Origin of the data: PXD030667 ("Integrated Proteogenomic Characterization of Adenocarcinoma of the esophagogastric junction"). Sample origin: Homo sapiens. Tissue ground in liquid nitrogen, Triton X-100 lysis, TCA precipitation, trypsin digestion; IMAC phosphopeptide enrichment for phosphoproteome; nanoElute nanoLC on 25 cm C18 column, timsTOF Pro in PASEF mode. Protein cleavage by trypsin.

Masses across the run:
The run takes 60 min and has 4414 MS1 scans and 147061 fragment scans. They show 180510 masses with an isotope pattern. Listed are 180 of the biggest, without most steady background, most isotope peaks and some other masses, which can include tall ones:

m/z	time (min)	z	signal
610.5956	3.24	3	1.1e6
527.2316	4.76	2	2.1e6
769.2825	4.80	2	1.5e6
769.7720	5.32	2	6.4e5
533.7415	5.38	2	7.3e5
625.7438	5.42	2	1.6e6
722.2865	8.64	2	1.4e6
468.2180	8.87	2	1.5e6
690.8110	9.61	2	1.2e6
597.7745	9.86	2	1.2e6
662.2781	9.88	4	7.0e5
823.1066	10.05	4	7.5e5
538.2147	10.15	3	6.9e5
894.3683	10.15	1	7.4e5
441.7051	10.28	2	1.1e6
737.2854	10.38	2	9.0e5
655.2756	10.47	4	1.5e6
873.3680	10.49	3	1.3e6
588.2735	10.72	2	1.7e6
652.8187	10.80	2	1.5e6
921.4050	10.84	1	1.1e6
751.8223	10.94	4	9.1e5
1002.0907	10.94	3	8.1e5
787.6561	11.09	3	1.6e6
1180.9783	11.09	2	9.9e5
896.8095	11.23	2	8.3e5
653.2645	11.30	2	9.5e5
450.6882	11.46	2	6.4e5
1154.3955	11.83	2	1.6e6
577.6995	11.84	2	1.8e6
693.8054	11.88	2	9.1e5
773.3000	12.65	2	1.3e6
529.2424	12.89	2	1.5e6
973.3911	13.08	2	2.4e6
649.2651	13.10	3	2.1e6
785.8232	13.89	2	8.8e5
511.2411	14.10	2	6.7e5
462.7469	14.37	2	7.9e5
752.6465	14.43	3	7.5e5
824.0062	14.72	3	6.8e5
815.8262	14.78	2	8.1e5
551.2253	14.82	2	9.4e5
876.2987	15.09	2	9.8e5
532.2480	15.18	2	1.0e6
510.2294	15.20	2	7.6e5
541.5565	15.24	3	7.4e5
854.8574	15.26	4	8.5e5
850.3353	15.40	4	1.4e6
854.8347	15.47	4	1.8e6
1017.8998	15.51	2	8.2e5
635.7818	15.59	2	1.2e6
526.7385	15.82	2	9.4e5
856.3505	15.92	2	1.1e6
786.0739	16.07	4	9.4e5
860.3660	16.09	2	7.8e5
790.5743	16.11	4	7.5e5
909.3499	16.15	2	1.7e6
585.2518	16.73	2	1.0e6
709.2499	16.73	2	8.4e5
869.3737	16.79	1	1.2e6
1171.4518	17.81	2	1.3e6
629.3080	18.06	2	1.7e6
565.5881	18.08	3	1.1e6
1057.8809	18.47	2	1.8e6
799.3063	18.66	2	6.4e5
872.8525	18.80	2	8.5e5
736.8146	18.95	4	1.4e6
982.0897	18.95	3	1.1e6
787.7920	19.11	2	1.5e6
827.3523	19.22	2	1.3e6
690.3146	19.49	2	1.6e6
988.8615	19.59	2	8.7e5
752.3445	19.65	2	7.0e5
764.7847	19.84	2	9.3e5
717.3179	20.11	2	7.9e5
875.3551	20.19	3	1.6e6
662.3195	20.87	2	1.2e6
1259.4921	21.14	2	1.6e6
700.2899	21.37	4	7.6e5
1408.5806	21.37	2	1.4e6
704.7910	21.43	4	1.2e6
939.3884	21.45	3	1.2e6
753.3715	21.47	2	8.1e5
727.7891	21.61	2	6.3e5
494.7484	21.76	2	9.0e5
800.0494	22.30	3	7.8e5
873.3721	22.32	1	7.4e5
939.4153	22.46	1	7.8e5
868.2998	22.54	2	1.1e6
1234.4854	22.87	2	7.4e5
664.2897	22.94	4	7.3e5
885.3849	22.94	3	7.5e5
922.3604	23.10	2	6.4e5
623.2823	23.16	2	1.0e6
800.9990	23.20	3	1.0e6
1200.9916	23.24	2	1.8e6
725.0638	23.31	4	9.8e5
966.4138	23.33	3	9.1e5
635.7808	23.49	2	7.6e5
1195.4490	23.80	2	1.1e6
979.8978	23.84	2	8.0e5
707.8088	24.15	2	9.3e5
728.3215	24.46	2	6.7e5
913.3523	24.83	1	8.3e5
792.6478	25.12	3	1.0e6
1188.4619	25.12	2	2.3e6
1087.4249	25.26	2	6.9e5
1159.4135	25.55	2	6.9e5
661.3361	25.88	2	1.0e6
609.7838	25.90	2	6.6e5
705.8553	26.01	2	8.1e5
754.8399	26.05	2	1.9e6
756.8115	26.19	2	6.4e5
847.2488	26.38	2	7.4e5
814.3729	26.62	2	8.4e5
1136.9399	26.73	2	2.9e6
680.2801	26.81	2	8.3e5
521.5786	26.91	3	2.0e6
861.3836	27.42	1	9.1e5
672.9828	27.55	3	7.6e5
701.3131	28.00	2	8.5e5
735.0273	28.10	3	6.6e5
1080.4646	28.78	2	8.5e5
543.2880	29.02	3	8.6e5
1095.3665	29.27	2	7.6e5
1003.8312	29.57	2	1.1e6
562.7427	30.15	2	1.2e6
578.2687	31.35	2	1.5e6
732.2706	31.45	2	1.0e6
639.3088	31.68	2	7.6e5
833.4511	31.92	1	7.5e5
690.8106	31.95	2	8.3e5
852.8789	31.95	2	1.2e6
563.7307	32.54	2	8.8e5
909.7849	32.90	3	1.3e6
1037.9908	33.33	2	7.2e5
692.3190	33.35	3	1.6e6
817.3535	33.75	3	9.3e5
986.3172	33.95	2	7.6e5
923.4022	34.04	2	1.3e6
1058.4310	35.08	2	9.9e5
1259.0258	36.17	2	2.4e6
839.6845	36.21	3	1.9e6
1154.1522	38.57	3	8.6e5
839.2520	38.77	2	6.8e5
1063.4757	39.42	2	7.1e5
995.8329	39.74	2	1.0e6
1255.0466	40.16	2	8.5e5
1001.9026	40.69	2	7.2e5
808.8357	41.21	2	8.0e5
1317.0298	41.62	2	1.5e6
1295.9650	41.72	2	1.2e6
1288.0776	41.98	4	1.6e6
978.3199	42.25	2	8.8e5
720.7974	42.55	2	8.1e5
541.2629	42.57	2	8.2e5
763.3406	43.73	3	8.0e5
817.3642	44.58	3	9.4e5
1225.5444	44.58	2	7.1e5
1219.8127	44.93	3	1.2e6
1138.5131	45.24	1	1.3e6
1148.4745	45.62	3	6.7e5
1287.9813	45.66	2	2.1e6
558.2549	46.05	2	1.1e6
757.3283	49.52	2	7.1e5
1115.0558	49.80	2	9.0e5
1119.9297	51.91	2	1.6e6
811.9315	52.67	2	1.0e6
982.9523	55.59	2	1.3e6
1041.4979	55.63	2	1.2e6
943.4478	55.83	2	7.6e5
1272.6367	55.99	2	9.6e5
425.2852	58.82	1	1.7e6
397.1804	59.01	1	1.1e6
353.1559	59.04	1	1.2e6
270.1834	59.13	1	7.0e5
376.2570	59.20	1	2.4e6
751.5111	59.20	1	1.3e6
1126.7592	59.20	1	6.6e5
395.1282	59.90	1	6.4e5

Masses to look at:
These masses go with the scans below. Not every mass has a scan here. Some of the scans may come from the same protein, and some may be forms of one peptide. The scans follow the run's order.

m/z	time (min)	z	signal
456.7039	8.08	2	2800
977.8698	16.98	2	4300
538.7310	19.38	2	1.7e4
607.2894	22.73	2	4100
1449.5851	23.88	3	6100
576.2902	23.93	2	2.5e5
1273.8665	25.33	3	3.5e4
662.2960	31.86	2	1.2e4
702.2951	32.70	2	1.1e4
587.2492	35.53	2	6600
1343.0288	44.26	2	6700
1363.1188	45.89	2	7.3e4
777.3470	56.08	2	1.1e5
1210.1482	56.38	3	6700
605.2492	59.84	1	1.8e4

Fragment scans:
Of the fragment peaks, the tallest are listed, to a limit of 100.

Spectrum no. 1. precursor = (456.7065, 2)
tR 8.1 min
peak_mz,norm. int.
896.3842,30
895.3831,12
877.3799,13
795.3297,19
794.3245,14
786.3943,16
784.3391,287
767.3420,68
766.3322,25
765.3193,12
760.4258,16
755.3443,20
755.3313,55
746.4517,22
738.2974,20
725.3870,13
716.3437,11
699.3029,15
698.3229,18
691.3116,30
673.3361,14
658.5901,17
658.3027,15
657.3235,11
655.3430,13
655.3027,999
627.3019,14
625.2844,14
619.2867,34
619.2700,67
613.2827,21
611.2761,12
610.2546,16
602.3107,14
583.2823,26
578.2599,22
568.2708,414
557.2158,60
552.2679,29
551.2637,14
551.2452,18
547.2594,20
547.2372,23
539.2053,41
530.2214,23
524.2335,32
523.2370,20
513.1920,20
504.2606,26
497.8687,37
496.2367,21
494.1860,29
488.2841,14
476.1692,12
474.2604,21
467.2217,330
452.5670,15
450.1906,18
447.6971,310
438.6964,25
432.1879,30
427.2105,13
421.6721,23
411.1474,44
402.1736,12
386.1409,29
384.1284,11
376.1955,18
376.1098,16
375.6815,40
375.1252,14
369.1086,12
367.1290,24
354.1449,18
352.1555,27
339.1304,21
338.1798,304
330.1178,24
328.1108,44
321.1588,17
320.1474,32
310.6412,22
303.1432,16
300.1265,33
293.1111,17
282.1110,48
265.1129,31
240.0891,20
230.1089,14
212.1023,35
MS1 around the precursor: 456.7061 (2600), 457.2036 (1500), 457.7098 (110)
Fragment ions: {"y2 +YR": 338.18, "y3 +E": 467.22, "y4 +T": 568.27, "y5 +S": 655.30, "y6 +E": 784.34, "b6": 738.30, "y2-NH3": 321.16, "y3-NH3": 450.19, "y4-NH3": 551.25, "y6-H2O": 766.33, "b3-NH3": 328.11, "b5-H2O": 557.22, "a2": 230.11, "p-H2O^2+": 447.70, "int. EY": 293.11}
Sequence: QESTEYR (0.98)
Protein: Vimentin (VIM, P08670)

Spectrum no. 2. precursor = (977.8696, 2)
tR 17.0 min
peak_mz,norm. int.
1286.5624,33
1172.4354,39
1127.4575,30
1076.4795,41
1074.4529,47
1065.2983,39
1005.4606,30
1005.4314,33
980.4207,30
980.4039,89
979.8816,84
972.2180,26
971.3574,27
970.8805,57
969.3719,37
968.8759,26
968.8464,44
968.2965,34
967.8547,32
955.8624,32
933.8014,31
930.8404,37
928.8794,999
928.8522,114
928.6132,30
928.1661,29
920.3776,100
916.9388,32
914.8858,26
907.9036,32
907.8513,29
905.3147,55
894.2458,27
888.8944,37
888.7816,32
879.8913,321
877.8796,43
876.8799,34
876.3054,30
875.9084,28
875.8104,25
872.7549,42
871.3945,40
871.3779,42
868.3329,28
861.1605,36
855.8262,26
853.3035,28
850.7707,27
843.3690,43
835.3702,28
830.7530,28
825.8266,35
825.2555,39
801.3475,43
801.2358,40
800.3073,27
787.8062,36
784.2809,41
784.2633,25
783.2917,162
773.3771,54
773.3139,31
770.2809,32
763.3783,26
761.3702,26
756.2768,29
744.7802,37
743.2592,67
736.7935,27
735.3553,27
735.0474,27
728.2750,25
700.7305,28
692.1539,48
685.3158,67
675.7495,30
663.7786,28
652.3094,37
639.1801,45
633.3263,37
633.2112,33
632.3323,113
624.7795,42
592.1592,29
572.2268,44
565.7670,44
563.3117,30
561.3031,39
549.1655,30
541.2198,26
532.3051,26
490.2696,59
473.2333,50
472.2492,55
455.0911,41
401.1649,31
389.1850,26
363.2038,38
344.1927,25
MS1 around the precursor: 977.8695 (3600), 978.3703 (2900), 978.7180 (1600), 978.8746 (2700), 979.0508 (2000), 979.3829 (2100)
Fragment ions: {"y4": 490.27, "y5 +A": 561.30, "y6 +A": 632.33, "y7 +E": 761.37, "y9 +DE": 1005.46, "y10 +S(ph)": 1172.44, "y13^2+ +S(ph)DI": 784.28, "b7": 783.29, "b9 +S(ph)D": 1065.30, "y3-H2O": 344.19, "y4-H2O": 472.25, "y4-NH3": 473.23, "y10-H3PO4": 1074.45, "b6-H3PO4": 572.23, "b7-H3PO4": 685.32, "b16-H3PO4^2+": 855.83, "p-H3PO4^2+": 928.88, "p-H2O^2+": 968.88, "p-NH3^2+": 969.37, "int. EEAA": 401.16}
Sequence: SKGDS(ph)DIS(ph)DEEAAQQSK (0.75) / S(ph)KGDSDIS(ph)DEEAAQQSK (0.20)
Protein: Zinc finger CCCH domain-containing protein 13 (ZC3H13, Q5T200)

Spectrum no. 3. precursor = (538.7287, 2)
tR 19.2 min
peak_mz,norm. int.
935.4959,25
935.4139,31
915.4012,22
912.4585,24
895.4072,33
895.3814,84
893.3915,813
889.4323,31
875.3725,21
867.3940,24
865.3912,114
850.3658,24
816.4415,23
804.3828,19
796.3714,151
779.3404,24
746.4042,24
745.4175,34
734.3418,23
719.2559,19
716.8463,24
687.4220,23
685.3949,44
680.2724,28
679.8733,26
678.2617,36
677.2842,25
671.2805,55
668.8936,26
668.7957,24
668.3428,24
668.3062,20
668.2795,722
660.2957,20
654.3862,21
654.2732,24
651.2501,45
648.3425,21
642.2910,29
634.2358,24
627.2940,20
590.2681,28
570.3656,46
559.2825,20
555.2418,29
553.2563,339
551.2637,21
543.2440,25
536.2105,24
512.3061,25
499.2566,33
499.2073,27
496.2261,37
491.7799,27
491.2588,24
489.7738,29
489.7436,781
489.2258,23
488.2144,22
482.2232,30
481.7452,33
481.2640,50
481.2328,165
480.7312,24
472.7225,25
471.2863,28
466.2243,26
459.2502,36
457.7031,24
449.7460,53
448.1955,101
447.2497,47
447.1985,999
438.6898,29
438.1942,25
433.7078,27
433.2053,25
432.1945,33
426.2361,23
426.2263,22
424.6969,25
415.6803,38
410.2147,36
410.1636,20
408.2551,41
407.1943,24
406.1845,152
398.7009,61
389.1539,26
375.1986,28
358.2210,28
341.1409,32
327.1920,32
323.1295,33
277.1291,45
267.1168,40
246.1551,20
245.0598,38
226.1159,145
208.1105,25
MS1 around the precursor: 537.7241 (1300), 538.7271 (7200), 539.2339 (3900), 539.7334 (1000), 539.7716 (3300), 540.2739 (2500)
Fragment ions: {"y2 +AR": 246.16, "y3 +C(cam)": 406.18, "y4 +F": 553.26, "y4^2+": 277.13, "y5 +D": 668.28, "y6 +K": 796.37, "b5": 671.28, "y3-NH3": 389.15, "y5-NH3": 651.25, "y6-NH3": 779.34, "y7-H3PO4": 865.39, "y7-H3PO4^2+": 433.21, "b4-H3PO4": 426.24, "b7-H3PO4": 804.38, "p-H3PO4^2+": 489.74, "y7-H3PO4^2+ M+1": 433.71}
Sequence: LS(ph)KDFC(cam)AR (0.99)
Protein: NADH dehydrogenase [ubiquinone] 1 alpha subcomplex assembly factor 8 (NDUFAF8, A1L188)

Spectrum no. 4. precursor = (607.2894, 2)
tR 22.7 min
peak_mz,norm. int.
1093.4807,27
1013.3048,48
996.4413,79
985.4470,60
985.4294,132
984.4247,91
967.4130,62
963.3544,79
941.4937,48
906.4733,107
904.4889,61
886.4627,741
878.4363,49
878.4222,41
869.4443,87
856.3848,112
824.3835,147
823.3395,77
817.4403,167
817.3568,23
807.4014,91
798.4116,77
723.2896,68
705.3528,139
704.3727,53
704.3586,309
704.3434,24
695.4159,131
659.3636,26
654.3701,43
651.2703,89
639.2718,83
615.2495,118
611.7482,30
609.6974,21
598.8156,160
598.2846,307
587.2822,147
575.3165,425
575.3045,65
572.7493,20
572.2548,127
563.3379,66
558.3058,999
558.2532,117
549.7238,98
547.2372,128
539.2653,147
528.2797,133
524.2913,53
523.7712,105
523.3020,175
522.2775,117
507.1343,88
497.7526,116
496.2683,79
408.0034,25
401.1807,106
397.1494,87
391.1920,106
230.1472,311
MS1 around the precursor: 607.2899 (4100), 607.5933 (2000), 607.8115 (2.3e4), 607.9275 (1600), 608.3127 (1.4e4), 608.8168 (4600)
Fragment ions: {"y5": 575.32, "y6 +E": 704.36, "y7 +L": 817.44, "y8 +S(ph)": 984.42, "b2 +TK": 230.15, "b3 +S(ph)": 397.15, "b5 +LE": 639.27, "y8-H3PO4": 886.46, "y8-NH3": 967.41, "b6-H3PO4": 654.37, "b9-H3PO4": 941.49, "p-H3PO4^2+": 558.31, "p-H2O^2+": 598.28}
Sequence: TKS(ph)LEITGER (0.99)
Protein: Zinc finger CCCH domain-containing protein 13 (ZC3H13, Q5T200)

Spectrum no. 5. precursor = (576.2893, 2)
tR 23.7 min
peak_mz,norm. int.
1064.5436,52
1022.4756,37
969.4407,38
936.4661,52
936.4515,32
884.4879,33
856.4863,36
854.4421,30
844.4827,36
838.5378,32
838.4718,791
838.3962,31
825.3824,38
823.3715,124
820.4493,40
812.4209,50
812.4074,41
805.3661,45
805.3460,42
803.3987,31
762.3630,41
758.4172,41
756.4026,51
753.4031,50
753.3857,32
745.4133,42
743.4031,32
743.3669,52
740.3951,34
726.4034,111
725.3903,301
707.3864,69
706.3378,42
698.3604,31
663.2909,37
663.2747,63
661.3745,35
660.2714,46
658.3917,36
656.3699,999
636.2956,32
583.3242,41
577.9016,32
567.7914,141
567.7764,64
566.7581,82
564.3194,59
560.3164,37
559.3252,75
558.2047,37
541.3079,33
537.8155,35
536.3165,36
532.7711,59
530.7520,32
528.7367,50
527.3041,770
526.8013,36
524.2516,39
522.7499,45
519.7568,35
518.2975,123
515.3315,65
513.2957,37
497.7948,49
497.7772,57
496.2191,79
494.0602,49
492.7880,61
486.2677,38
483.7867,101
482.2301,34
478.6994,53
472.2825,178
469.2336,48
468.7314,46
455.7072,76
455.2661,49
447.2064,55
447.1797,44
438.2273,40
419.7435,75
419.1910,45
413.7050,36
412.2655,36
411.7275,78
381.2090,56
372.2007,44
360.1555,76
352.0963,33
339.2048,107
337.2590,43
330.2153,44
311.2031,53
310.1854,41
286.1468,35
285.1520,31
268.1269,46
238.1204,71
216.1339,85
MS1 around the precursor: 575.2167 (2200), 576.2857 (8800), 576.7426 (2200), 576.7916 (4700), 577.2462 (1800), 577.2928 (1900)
Fragment ions: {"y4": 472.28, "y5 +S": 559.33, "y6 +P": 656.37, "y7 +S(ph)": 823.37, "y8 +L": 936.45, "y8^2+": 468.73, "y9 +K": 1064.54, "y9^2+": 532.77, "b2 +SK": 216.13, "b4 +LS(ph)": 496.22, "y4-NH3": 455.27, "y5-H2O": 541.31, "y7-H3PO4": 725.39, "y7-H2O": 805.37, "y8-H3PO4": 838.47, "y8-H3PO4^2+": 419.74, "y9-H3PO4^2+": 483.79, "b3-H2O": 311.20, "b6-NH3": 663.27, "p-H3PO4^2+": 527.30, "p-NH3^2+": 567.78, "y8^2+ M+1": 469.23}
Sequence: SKLS(ph)PSPSLR (0.99)
Protein: Zinc finger CCCH domain-containing protein 13 (ZC3H13, Q5T200)

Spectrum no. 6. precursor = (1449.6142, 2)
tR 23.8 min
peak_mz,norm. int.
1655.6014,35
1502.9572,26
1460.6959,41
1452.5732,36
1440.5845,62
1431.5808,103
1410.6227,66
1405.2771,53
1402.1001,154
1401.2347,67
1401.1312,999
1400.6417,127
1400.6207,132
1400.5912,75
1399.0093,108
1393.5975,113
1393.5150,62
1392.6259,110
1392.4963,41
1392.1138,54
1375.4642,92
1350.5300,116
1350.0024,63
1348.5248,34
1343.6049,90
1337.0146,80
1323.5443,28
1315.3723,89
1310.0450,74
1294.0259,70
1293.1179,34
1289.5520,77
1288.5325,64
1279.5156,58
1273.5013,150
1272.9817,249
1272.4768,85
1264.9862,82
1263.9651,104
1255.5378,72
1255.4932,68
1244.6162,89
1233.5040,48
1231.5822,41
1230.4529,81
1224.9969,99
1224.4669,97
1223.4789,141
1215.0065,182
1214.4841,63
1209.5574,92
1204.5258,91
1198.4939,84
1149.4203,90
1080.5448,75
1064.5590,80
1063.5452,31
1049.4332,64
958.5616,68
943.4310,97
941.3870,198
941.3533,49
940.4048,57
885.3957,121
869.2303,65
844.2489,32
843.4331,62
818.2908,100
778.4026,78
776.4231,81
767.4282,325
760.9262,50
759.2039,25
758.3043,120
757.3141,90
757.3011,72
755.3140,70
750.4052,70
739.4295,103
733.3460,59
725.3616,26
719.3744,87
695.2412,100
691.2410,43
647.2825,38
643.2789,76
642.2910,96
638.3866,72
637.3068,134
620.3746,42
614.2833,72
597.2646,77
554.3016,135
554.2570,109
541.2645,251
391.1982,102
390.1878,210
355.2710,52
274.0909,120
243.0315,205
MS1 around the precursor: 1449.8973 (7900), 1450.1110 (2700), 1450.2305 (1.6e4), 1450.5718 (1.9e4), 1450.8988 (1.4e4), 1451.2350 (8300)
Fragment ions: none
Sequence: no peptide assigned

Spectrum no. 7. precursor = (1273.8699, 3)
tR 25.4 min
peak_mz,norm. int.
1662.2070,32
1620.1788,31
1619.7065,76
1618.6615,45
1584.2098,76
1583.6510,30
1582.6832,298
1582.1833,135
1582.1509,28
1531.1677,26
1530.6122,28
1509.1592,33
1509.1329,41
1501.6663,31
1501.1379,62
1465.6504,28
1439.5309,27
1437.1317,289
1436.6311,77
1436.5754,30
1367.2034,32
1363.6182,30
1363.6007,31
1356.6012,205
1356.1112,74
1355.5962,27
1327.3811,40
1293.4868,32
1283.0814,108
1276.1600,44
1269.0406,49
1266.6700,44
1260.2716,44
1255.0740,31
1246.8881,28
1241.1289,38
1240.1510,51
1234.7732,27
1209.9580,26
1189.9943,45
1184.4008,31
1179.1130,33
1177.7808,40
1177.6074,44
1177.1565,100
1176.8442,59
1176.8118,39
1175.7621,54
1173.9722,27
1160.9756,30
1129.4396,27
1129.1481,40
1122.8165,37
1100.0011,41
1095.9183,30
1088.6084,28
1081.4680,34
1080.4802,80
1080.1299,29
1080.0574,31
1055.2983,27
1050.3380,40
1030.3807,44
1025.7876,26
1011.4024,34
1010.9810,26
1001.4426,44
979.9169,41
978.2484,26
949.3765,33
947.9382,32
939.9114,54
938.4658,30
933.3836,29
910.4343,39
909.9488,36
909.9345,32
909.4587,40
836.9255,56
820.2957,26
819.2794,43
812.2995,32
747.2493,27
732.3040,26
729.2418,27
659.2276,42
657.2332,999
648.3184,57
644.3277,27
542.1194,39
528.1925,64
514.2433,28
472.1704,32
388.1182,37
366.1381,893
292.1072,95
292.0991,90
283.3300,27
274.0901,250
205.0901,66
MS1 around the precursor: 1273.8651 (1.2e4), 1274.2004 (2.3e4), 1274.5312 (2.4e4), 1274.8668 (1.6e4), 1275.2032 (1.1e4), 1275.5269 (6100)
Fragment ions: none
Sequence: no reliable match

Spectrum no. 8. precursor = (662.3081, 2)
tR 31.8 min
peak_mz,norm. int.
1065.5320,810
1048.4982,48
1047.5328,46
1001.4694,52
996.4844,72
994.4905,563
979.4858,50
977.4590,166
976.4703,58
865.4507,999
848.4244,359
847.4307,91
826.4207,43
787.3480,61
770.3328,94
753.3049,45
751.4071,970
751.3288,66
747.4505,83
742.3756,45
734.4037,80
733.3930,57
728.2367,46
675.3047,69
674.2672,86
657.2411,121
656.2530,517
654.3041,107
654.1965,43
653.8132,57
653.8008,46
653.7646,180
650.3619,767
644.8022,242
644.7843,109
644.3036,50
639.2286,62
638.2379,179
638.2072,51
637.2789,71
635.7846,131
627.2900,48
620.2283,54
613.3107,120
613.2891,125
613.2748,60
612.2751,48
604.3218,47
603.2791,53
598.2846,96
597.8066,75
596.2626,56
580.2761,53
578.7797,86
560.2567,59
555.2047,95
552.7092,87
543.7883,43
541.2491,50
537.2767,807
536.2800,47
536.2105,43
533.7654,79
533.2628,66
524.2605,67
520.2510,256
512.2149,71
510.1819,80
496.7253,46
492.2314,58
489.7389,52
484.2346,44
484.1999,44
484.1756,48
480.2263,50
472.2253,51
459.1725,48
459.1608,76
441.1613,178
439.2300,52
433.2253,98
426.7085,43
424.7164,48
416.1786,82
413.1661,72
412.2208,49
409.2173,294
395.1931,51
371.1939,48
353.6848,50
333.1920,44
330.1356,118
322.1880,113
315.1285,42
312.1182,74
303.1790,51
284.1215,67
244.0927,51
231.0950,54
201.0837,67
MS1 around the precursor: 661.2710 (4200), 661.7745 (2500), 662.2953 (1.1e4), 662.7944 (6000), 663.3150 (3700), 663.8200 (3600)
Fragment ions: {"y2 +FR": 322.19, "y3 +S": 409.22, "y4 +Q": 537.28, "y5 +L": 650.36, "y6 +T": 751.41, "y7 +N": 865.45, "y7^2+": 433.23, "y8 +E": 994.49, "y9 +A": 1065.53, "y9^2+": 533.26, "b3 +EEA": 330.14, "b4 +E": 459.17, "b6 +NT": 674.27, "b7 +L": 787.35, "y4-NH3": 520.25, "y6-H2O": 733.39, "y7-H2O": 847.43, "y7-NH3": 848.42, "y7-NH3^2+": 424.72, "y8-H2O": 976.47, "y8-NH3": 977.46, "y9-H2O": 1047.53, "y9-NH3": 1048.50, "y9-H2O^2+": 524.26, "b3-H2O": 312.12, "b4-H2O": 441.16, "b5-H2O": 555.20, "b6-H2O": 656.25, "b6-NH3": 657.24, "b7-NH3": 770.33, "a2": 231.10, "p-NH3^2+": 653.80, "int. EN": 244.09, "int. AEN": 315.13, "int. AENT": 416.18, "y9^2+ M+1": 533.77}
Sequence: EEAENTLQSFR (0.99)
Protein: Vimentin (VIM, P08670)

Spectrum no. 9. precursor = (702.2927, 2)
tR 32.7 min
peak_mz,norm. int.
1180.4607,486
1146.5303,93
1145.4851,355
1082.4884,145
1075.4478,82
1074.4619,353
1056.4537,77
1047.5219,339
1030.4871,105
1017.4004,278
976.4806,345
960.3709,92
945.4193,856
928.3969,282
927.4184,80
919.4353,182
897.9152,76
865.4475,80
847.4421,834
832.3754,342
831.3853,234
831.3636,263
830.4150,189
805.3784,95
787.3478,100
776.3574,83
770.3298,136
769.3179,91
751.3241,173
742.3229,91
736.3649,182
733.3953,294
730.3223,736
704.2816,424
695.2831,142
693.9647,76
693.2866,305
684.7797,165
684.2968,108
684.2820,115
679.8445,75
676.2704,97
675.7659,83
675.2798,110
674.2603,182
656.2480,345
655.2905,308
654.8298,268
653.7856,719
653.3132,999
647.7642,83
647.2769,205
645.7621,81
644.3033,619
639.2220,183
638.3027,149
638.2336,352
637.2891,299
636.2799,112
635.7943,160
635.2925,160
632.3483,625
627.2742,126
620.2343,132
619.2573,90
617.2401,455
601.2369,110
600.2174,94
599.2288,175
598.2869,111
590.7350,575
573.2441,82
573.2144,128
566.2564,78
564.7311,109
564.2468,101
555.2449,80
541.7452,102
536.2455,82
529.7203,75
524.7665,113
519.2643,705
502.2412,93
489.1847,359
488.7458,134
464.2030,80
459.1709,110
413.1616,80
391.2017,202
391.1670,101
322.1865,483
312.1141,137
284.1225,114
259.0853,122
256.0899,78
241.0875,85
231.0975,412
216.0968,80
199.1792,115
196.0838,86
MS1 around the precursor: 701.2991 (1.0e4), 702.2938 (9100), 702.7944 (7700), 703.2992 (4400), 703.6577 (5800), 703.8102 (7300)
Against scan 8, the neutral mass is about 79.97 Da heavier. Recurring here: scan 8's b4, b6, b7 and y2. Shifted by that mass: scan 8's y3 to 489.18, y4 to 617.24, y5 to 730.32, y6 to 831.39, y7 to 945.42.
Fragment ions: {"y2 +FR": 322.19, "y3 +S(ph)": 489.18, "y4 +Q": 617.24, "y5 +L": 730.32, "y6 +T": 831.39, "y7 +N": 945.42, "y8 +E": 1074.46, "y9 +A": 1145.49, "y9^2+": 573.24, "b4": 459.17, "b5 +N": 573.21, "b6 +T": 674.26, "b7 +L": 787.35, "y3-H3PO4": 391.20, "y4-H3PO4": 519.26, "y4-H2O": 599.23, "y4-NH3": 600.22, "y5-H3PO4": 632.35, "y6-H3PO4": 733.40, "y7-H3PO4": 847.44, "y7-H2O": 927.42, "y7-NH3": 928.40, "y7-H2O^2+": 464.20, "y8-H3PO4": 976.48, "y8-H2O": 1056.45, "y8-H3PO4^2+": 488.75, "y9-H3PO4": 1047.52, "y9-H2O^2+": 564.25, "y9-NH3^2+": 564.73, "b3-H2O": 312.11, "b6-H2O": 656.25, "b7-NH3": 770.33, "a2": 231.10, "p-H3PO4^2+": 653.31, "p-H2O^2+": 693.29, "int. NT": 216.10}
Sequence: EEAENTLQS(ph)FR (0.99)
Protein: Vimentin (VIM, P08670)

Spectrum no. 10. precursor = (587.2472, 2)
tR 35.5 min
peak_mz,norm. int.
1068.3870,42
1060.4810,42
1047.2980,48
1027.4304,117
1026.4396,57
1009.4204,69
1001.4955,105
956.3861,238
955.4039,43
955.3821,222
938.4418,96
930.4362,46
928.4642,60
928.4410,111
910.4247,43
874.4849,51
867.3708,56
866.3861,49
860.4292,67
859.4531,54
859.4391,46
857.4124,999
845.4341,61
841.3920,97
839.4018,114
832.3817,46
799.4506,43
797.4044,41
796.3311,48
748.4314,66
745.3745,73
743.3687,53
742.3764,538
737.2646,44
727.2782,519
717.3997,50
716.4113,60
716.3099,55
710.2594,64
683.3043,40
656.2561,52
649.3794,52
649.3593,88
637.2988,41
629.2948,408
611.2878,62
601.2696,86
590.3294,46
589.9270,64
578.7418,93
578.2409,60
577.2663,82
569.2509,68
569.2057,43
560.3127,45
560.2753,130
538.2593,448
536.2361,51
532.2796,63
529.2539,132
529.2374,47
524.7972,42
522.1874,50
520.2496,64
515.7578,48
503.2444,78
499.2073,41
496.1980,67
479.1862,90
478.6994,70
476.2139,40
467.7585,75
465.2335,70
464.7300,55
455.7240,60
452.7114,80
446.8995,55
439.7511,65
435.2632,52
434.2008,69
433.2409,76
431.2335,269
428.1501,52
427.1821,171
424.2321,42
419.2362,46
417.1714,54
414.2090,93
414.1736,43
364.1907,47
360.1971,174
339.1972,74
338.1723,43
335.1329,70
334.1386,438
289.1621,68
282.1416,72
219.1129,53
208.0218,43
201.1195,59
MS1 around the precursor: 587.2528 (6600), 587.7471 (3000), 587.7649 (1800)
Fragment ions: {"y2 +NR": 289.16, "y3 +A": 360.20, "y4 +A": 431.23, "y5 +E": 560.28, "y6 +S(ph)": 727.28, "y8 +DL": 955.38, "y9 +A": 1026.44, "b2 +FA": 219.11, "b3 +D": 334.14, "y4-NH3": 414.21, "y6-H3PO4": 629.29, "y6-NH3": 710.26, "y7-H3PO4": 742.38, "y8-H3PO4": 857.41, "y9-H3PO4": 928.44, "y9-H3PO4^2+": 464.73, "p-H3PO4^2+": 538.26, "p-H2O^2+": 578.24, "p-NH3^2+": 578.74, "y8 M+1": 956.39}
Sequence: FADLS(ph)EAANR (0.99)
Protein: Vimentin (VIM, P08670)

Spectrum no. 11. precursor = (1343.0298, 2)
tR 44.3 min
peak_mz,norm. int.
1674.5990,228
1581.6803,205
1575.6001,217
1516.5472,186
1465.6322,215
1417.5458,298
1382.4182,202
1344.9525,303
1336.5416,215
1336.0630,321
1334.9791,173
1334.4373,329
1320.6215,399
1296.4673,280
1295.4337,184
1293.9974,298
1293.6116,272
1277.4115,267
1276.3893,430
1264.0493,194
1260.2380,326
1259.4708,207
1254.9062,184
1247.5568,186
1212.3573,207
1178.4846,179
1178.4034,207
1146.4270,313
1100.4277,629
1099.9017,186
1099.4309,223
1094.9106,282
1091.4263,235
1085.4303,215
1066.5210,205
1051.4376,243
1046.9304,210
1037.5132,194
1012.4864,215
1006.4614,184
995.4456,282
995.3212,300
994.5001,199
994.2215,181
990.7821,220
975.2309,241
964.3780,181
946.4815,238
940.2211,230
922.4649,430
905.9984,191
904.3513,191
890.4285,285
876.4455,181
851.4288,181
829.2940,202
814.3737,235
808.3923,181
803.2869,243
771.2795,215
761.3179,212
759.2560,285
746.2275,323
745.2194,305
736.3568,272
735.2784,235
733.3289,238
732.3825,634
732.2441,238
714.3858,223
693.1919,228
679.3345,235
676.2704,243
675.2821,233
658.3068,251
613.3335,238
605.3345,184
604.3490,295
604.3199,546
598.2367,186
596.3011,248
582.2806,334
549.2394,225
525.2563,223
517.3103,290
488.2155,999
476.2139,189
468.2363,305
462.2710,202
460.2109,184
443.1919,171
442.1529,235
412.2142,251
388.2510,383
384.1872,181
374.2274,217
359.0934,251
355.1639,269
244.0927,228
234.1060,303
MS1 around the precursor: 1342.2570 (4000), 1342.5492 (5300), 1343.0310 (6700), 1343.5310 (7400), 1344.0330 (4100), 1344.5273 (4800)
Fragment ions: none
Sequence: none found

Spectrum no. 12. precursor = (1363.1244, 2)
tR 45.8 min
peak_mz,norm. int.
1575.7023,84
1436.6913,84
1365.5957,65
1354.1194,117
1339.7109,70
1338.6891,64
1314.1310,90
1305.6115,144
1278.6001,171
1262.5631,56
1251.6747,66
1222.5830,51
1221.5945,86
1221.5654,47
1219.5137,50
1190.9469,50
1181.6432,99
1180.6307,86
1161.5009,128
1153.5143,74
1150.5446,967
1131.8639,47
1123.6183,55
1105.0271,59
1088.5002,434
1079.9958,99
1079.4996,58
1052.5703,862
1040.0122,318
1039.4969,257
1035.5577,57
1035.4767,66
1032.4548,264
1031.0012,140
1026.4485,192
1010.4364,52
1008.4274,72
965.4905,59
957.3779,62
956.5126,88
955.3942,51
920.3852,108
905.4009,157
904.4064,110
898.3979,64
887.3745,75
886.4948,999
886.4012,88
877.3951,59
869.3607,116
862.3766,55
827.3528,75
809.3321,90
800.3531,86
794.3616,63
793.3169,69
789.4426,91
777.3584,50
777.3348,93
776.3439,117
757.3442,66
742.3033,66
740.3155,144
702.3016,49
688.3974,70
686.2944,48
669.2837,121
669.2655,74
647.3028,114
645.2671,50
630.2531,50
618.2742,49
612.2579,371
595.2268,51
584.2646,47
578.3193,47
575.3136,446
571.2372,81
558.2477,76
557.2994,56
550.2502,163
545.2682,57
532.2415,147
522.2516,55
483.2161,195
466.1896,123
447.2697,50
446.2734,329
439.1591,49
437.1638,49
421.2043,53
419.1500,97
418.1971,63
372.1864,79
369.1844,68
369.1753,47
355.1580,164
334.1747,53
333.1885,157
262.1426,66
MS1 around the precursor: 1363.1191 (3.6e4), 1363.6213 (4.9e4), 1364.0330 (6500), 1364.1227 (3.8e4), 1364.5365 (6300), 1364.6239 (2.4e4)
Fragment ions: {"y3 +TGR": 333.19, "y4 +L": 446.27, "y5 +E": 575.31, "y6 +I": 688.40, "y13": 1575.70, "b10": 1150.54, "y5-H2O": 557.30, "b17-H2O^2+": 1010.44, "p-H3PO4^2+": 1314.13, "p-H2O^2+": 1354.12}
Sequence: MQAQDVSVYKT(ph)DT(ph)VPTLIELTGR (0.25) / MQAQDVSVYKTDT(ph)VPT(ph)LIELTGR (0.15) / MQAQDVSVYKT(ph)DTVPT(ph)LIELTGR (0.10)
Protein: Isoform 2 of Mitochondrial adenyl nucleotide antiporter SLC25A23 (SLC25A23, Q9BV35-2), if the peptide is right

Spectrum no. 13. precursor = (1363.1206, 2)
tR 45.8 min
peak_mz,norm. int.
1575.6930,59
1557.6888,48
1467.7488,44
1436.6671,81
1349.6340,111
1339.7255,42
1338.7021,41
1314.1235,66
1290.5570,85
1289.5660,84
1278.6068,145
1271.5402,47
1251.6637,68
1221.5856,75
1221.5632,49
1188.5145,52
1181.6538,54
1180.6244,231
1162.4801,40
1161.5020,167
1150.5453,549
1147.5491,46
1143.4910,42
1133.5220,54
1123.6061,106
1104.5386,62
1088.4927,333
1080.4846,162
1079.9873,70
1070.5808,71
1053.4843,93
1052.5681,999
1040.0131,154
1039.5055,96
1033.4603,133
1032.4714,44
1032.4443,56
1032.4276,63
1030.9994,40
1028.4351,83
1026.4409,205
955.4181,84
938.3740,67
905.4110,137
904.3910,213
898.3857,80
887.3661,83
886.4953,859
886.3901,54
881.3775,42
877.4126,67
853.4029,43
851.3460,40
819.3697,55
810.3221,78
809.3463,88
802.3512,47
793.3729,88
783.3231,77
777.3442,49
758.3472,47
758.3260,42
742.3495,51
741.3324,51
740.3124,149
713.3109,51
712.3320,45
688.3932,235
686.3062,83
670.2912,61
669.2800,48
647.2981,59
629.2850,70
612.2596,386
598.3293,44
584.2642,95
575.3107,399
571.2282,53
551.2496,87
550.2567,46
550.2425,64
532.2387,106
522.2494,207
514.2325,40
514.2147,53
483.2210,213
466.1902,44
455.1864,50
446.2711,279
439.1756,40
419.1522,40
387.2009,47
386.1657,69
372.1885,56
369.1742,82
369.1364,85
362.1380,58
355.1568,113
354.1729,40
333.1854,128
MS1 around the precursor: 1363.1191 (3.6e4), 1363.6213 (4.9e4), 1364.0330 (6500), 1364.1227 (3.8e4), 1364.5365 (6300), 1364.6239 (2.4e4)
Fragment ions: {"y3 +TGR": 333.19, "y4 +L": 446.27, "y5 +E": 575.31, "y6 +I": 688.39, "y13": 1575.69, "b10": 1150.55, "y13-H2O": 1557.69, "b10-NH3": 1133.52, "b20-NH3^2+": 1188.51, "p-H3PO4^2+": 1314.12}
Sequence: MQAQDVSVYKT(ph)DT(ph)VPTLIELTGR (0.25) / MQAQDVSVYKTDT(ph)VPT(ph)LIELTGR (0.20) / MQAQDVSVYKT(ph)DTVPT(ph)LIELTGR (0.05)
Protein: Isoform 2 of Mitochondrial adenyl nucleotide antiporter SLC25A23 (SLC25A23, Q9BV35-2), if the peptide is right

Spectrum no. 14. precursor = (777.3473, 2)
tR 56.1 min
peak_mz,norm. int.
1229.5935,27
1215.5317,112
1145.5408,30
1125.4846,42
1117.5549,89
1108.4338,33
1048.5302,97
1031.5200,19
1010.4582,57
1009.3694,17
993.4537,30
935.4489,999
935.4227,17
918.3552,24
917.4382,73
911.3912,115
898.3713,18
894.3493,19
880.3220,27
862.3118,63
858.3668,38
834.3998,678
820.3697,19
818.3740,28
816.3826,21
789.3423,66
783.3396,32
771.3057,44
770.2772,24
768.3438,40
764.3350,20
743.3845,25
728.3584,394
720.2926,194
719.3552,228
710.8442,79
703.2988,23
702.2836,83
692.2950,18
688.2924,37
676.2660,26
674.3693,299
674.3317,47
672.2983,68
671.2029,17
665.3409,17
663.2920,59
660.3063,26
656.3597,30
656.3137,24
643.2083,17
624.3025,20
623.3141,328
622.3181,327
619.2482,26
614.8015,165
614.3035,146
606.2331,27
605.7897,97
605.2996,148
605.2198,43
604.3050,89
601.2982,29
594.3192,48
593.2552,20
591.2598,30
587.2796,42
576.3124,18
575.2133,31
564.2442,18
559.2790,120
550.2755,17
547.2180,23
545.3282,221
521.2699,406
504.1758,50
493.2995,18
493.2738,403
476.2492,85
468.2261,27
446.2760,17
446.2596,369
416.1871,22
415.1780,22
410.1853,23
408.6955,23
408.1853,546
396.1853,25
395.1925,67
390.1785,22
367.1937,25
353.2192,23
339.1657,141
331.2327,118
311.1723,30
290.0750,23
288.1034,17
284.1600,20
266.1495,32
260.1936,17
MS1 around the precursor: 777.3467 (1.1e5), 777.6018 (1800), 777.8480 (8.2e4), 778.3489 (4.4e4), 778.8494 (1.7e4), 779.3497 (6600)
Fragment ions: {"y2 +LK": 260.19, "y3 +A": 331.23, "y4 +D": 446.26, "y5 +V": 545.33, "y6 +E": 674.37, "y7 +C(cam)": 834.40, "y8 +T": 935.45, "y8^2+": 468.23, "y9 +L": 1048.53, "y10 +S(ph)": 1215.53, "y11^2+ +Q": 672.30, "b3 +(pyro)-QVQ": 339.17, "b5 +S(ph)L": 619.25, "b6 +T": 720.29, "b7 +C(cam)": 880.32, "b8 +E": 1009.37, "b9 +V": 1108.43, "y6-H2O": 656.36, "y7-H2O": 816.38, "y7-H2O^2+": 408.70, "y8-H2O": 917.44, "y10-H3PO4": 1117.55, "y10-H3PO4^2+": 559.28, "y11-H3PO4^2+": 623.31, "y11-H2O^2+": 663.29, "b4-H3PO4": 408.19, "b5-H3PO4": 521.27, "b6-H3PO4": 622.32, "b6-H2O": 702.28, "b7-H2O": 862.31, "b8-H3PO4": 911.39, "b9-H3PO4": 1010.46, "b10-H3PO4": 1125.48, "a3": 311.17, "a6": 692.30, "p-H3PO4^2+": 728.36, "p-H2O^2+": 768.34, "int. EVDA": 415.18, "int. C(cam)EVD": 504.18}
Sequence: (pyro)-QVQS(ph)LTC(cam)EVDALK (0.99)
Protein: Vimentin (VIM, P08670)

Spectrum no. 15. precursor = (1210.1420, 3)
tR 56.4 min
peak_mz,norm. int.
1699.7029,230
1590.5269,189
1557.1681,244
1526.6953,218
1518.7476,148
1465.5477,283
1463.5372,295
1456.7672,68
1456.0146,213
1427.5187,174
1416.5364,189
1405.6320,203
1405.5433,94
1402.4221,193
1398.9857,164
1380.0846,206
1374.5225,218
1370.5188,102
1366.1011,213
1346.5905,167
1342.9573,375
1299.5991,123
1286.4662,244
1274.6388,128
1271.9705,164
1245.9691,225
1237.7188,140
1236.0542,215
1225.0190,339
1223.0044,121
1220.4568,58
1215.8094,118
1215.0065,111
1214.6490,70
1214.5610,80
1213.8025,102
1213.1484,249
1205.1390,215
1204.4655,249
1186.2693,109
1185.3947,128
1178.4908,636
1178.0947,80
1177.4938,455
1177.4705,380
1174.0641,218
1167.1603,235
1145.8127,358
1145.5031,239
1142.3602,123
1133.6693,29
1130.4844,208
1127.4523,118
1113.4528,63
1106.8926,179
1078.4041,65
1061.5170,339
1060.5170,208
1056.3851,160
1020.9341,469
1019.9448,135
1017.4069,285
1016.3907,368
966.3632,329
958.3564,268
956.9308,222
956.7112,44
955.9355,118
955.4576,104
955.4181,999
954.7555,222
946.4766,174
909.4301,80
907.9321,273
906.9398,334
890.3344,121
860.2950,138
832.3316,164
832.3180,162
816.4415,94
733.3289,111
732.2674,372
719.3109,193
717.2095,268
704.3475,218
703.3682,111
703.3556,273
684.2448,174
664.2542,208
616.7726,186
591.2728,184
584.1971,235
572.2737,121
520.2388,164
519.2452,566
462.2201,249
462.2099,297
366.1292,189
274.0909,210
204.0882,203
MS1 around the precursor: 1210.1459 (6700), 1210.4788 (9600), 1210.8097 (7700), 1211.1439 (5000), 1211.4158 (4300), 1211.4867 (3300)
Fragment ions: {"y4": 462.22, "y5 +G": 519.25, "y7 +LA": 703.37, "y8 +I": 816.44, "y10 +DE": 1060.52, "y15": 1699.70, "y17^2+ +PI": 955.42, "y18^2+ +E": 1019.94, "y22^2+": 1223.00, "y25^2+ +S(ph)GA": 1370.52, "b7": 832.32, "b15": 1590.53, "b16^2+ +E": 860.30, "b26^2+": 1463.54, "y6-H2O": 572.27, "y21-H3PO4^2+": 1145.50, "b9-H3PO4": 958.36, "p-H3PO4^3+": 1177.49, "p-NH3^3+": 1204.47}
Sequence: LDDAHS(ph)LGS(ph)GAGEGYEPIS(ph)DDELDEILAGDAEK (0.50) / LDDAHS(ph)LGSGAGEGY(ph)EPIS(ph)DDELDEILAGDAEK (0.05)
Protein: Zinc finger CCCH domain-containing protein 13 (ZC3H13, Q5T200), if the peptide is right

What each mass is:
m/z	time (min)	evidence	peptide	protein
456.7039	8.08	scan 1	QESTEYR	VIM
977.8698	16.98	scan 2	SKGDS(ph)DIS(ph)DEEAAQQSK (site uncertain)	ZC3H13
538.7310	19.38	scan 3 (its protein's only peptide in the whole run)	LS(ph)KDFC(cam)AR	NDUFAF8 (rests on one peptide)
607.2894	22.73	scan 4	TKS(ph)LEITGER	ZC3H13
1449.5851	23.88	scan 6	unknown	-
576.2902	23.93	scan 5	SKLS(ph)PSPSLR	ZC3H13
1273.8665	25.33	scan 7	unknown	-
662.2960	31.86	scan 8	EEAENTLQSFR	VIM
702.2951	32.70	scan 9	EEAENTLQS(ph)FR	VIM
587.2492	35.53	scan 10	FADLS(ph)EAANR	VIM
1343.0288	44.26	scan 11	unknown	-
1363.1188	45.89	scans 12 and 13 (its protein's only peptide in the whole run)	MQAQDVSVYKT(ph)DT(ph)VPTLIELTGR (only a guess)	SLC25A23, if the peptide is right (rests on one peptide)
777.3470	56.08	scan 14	(pyro)-QVQS(ph)LTC(cam)EVDALK	VIM
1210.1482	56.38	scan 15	LDDAHS(ph)LGS(ph)GAGEGYEPIS(ph)DDELDEILAGDAEK (uncertain)	ZC3H13, if the peptide is right
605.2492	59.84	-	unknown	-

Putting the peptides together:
- Scans 1, 8, 9, 10 and 14: 4 peptides of Vimentin (VIM, P08670). These scans cover residues 197-207, 295-304, 314-320 and 322-334 of its 466 residues.
- Scans 2, 4 and 5: 3 peptides of Zinc finger CCCH domain-containing protein 13 (ZC3H13, Q5T200). These scans cover residues 204-213, 1010-1026 and 1238-1247 of its 1668 residues. Scan 15 may belong here too.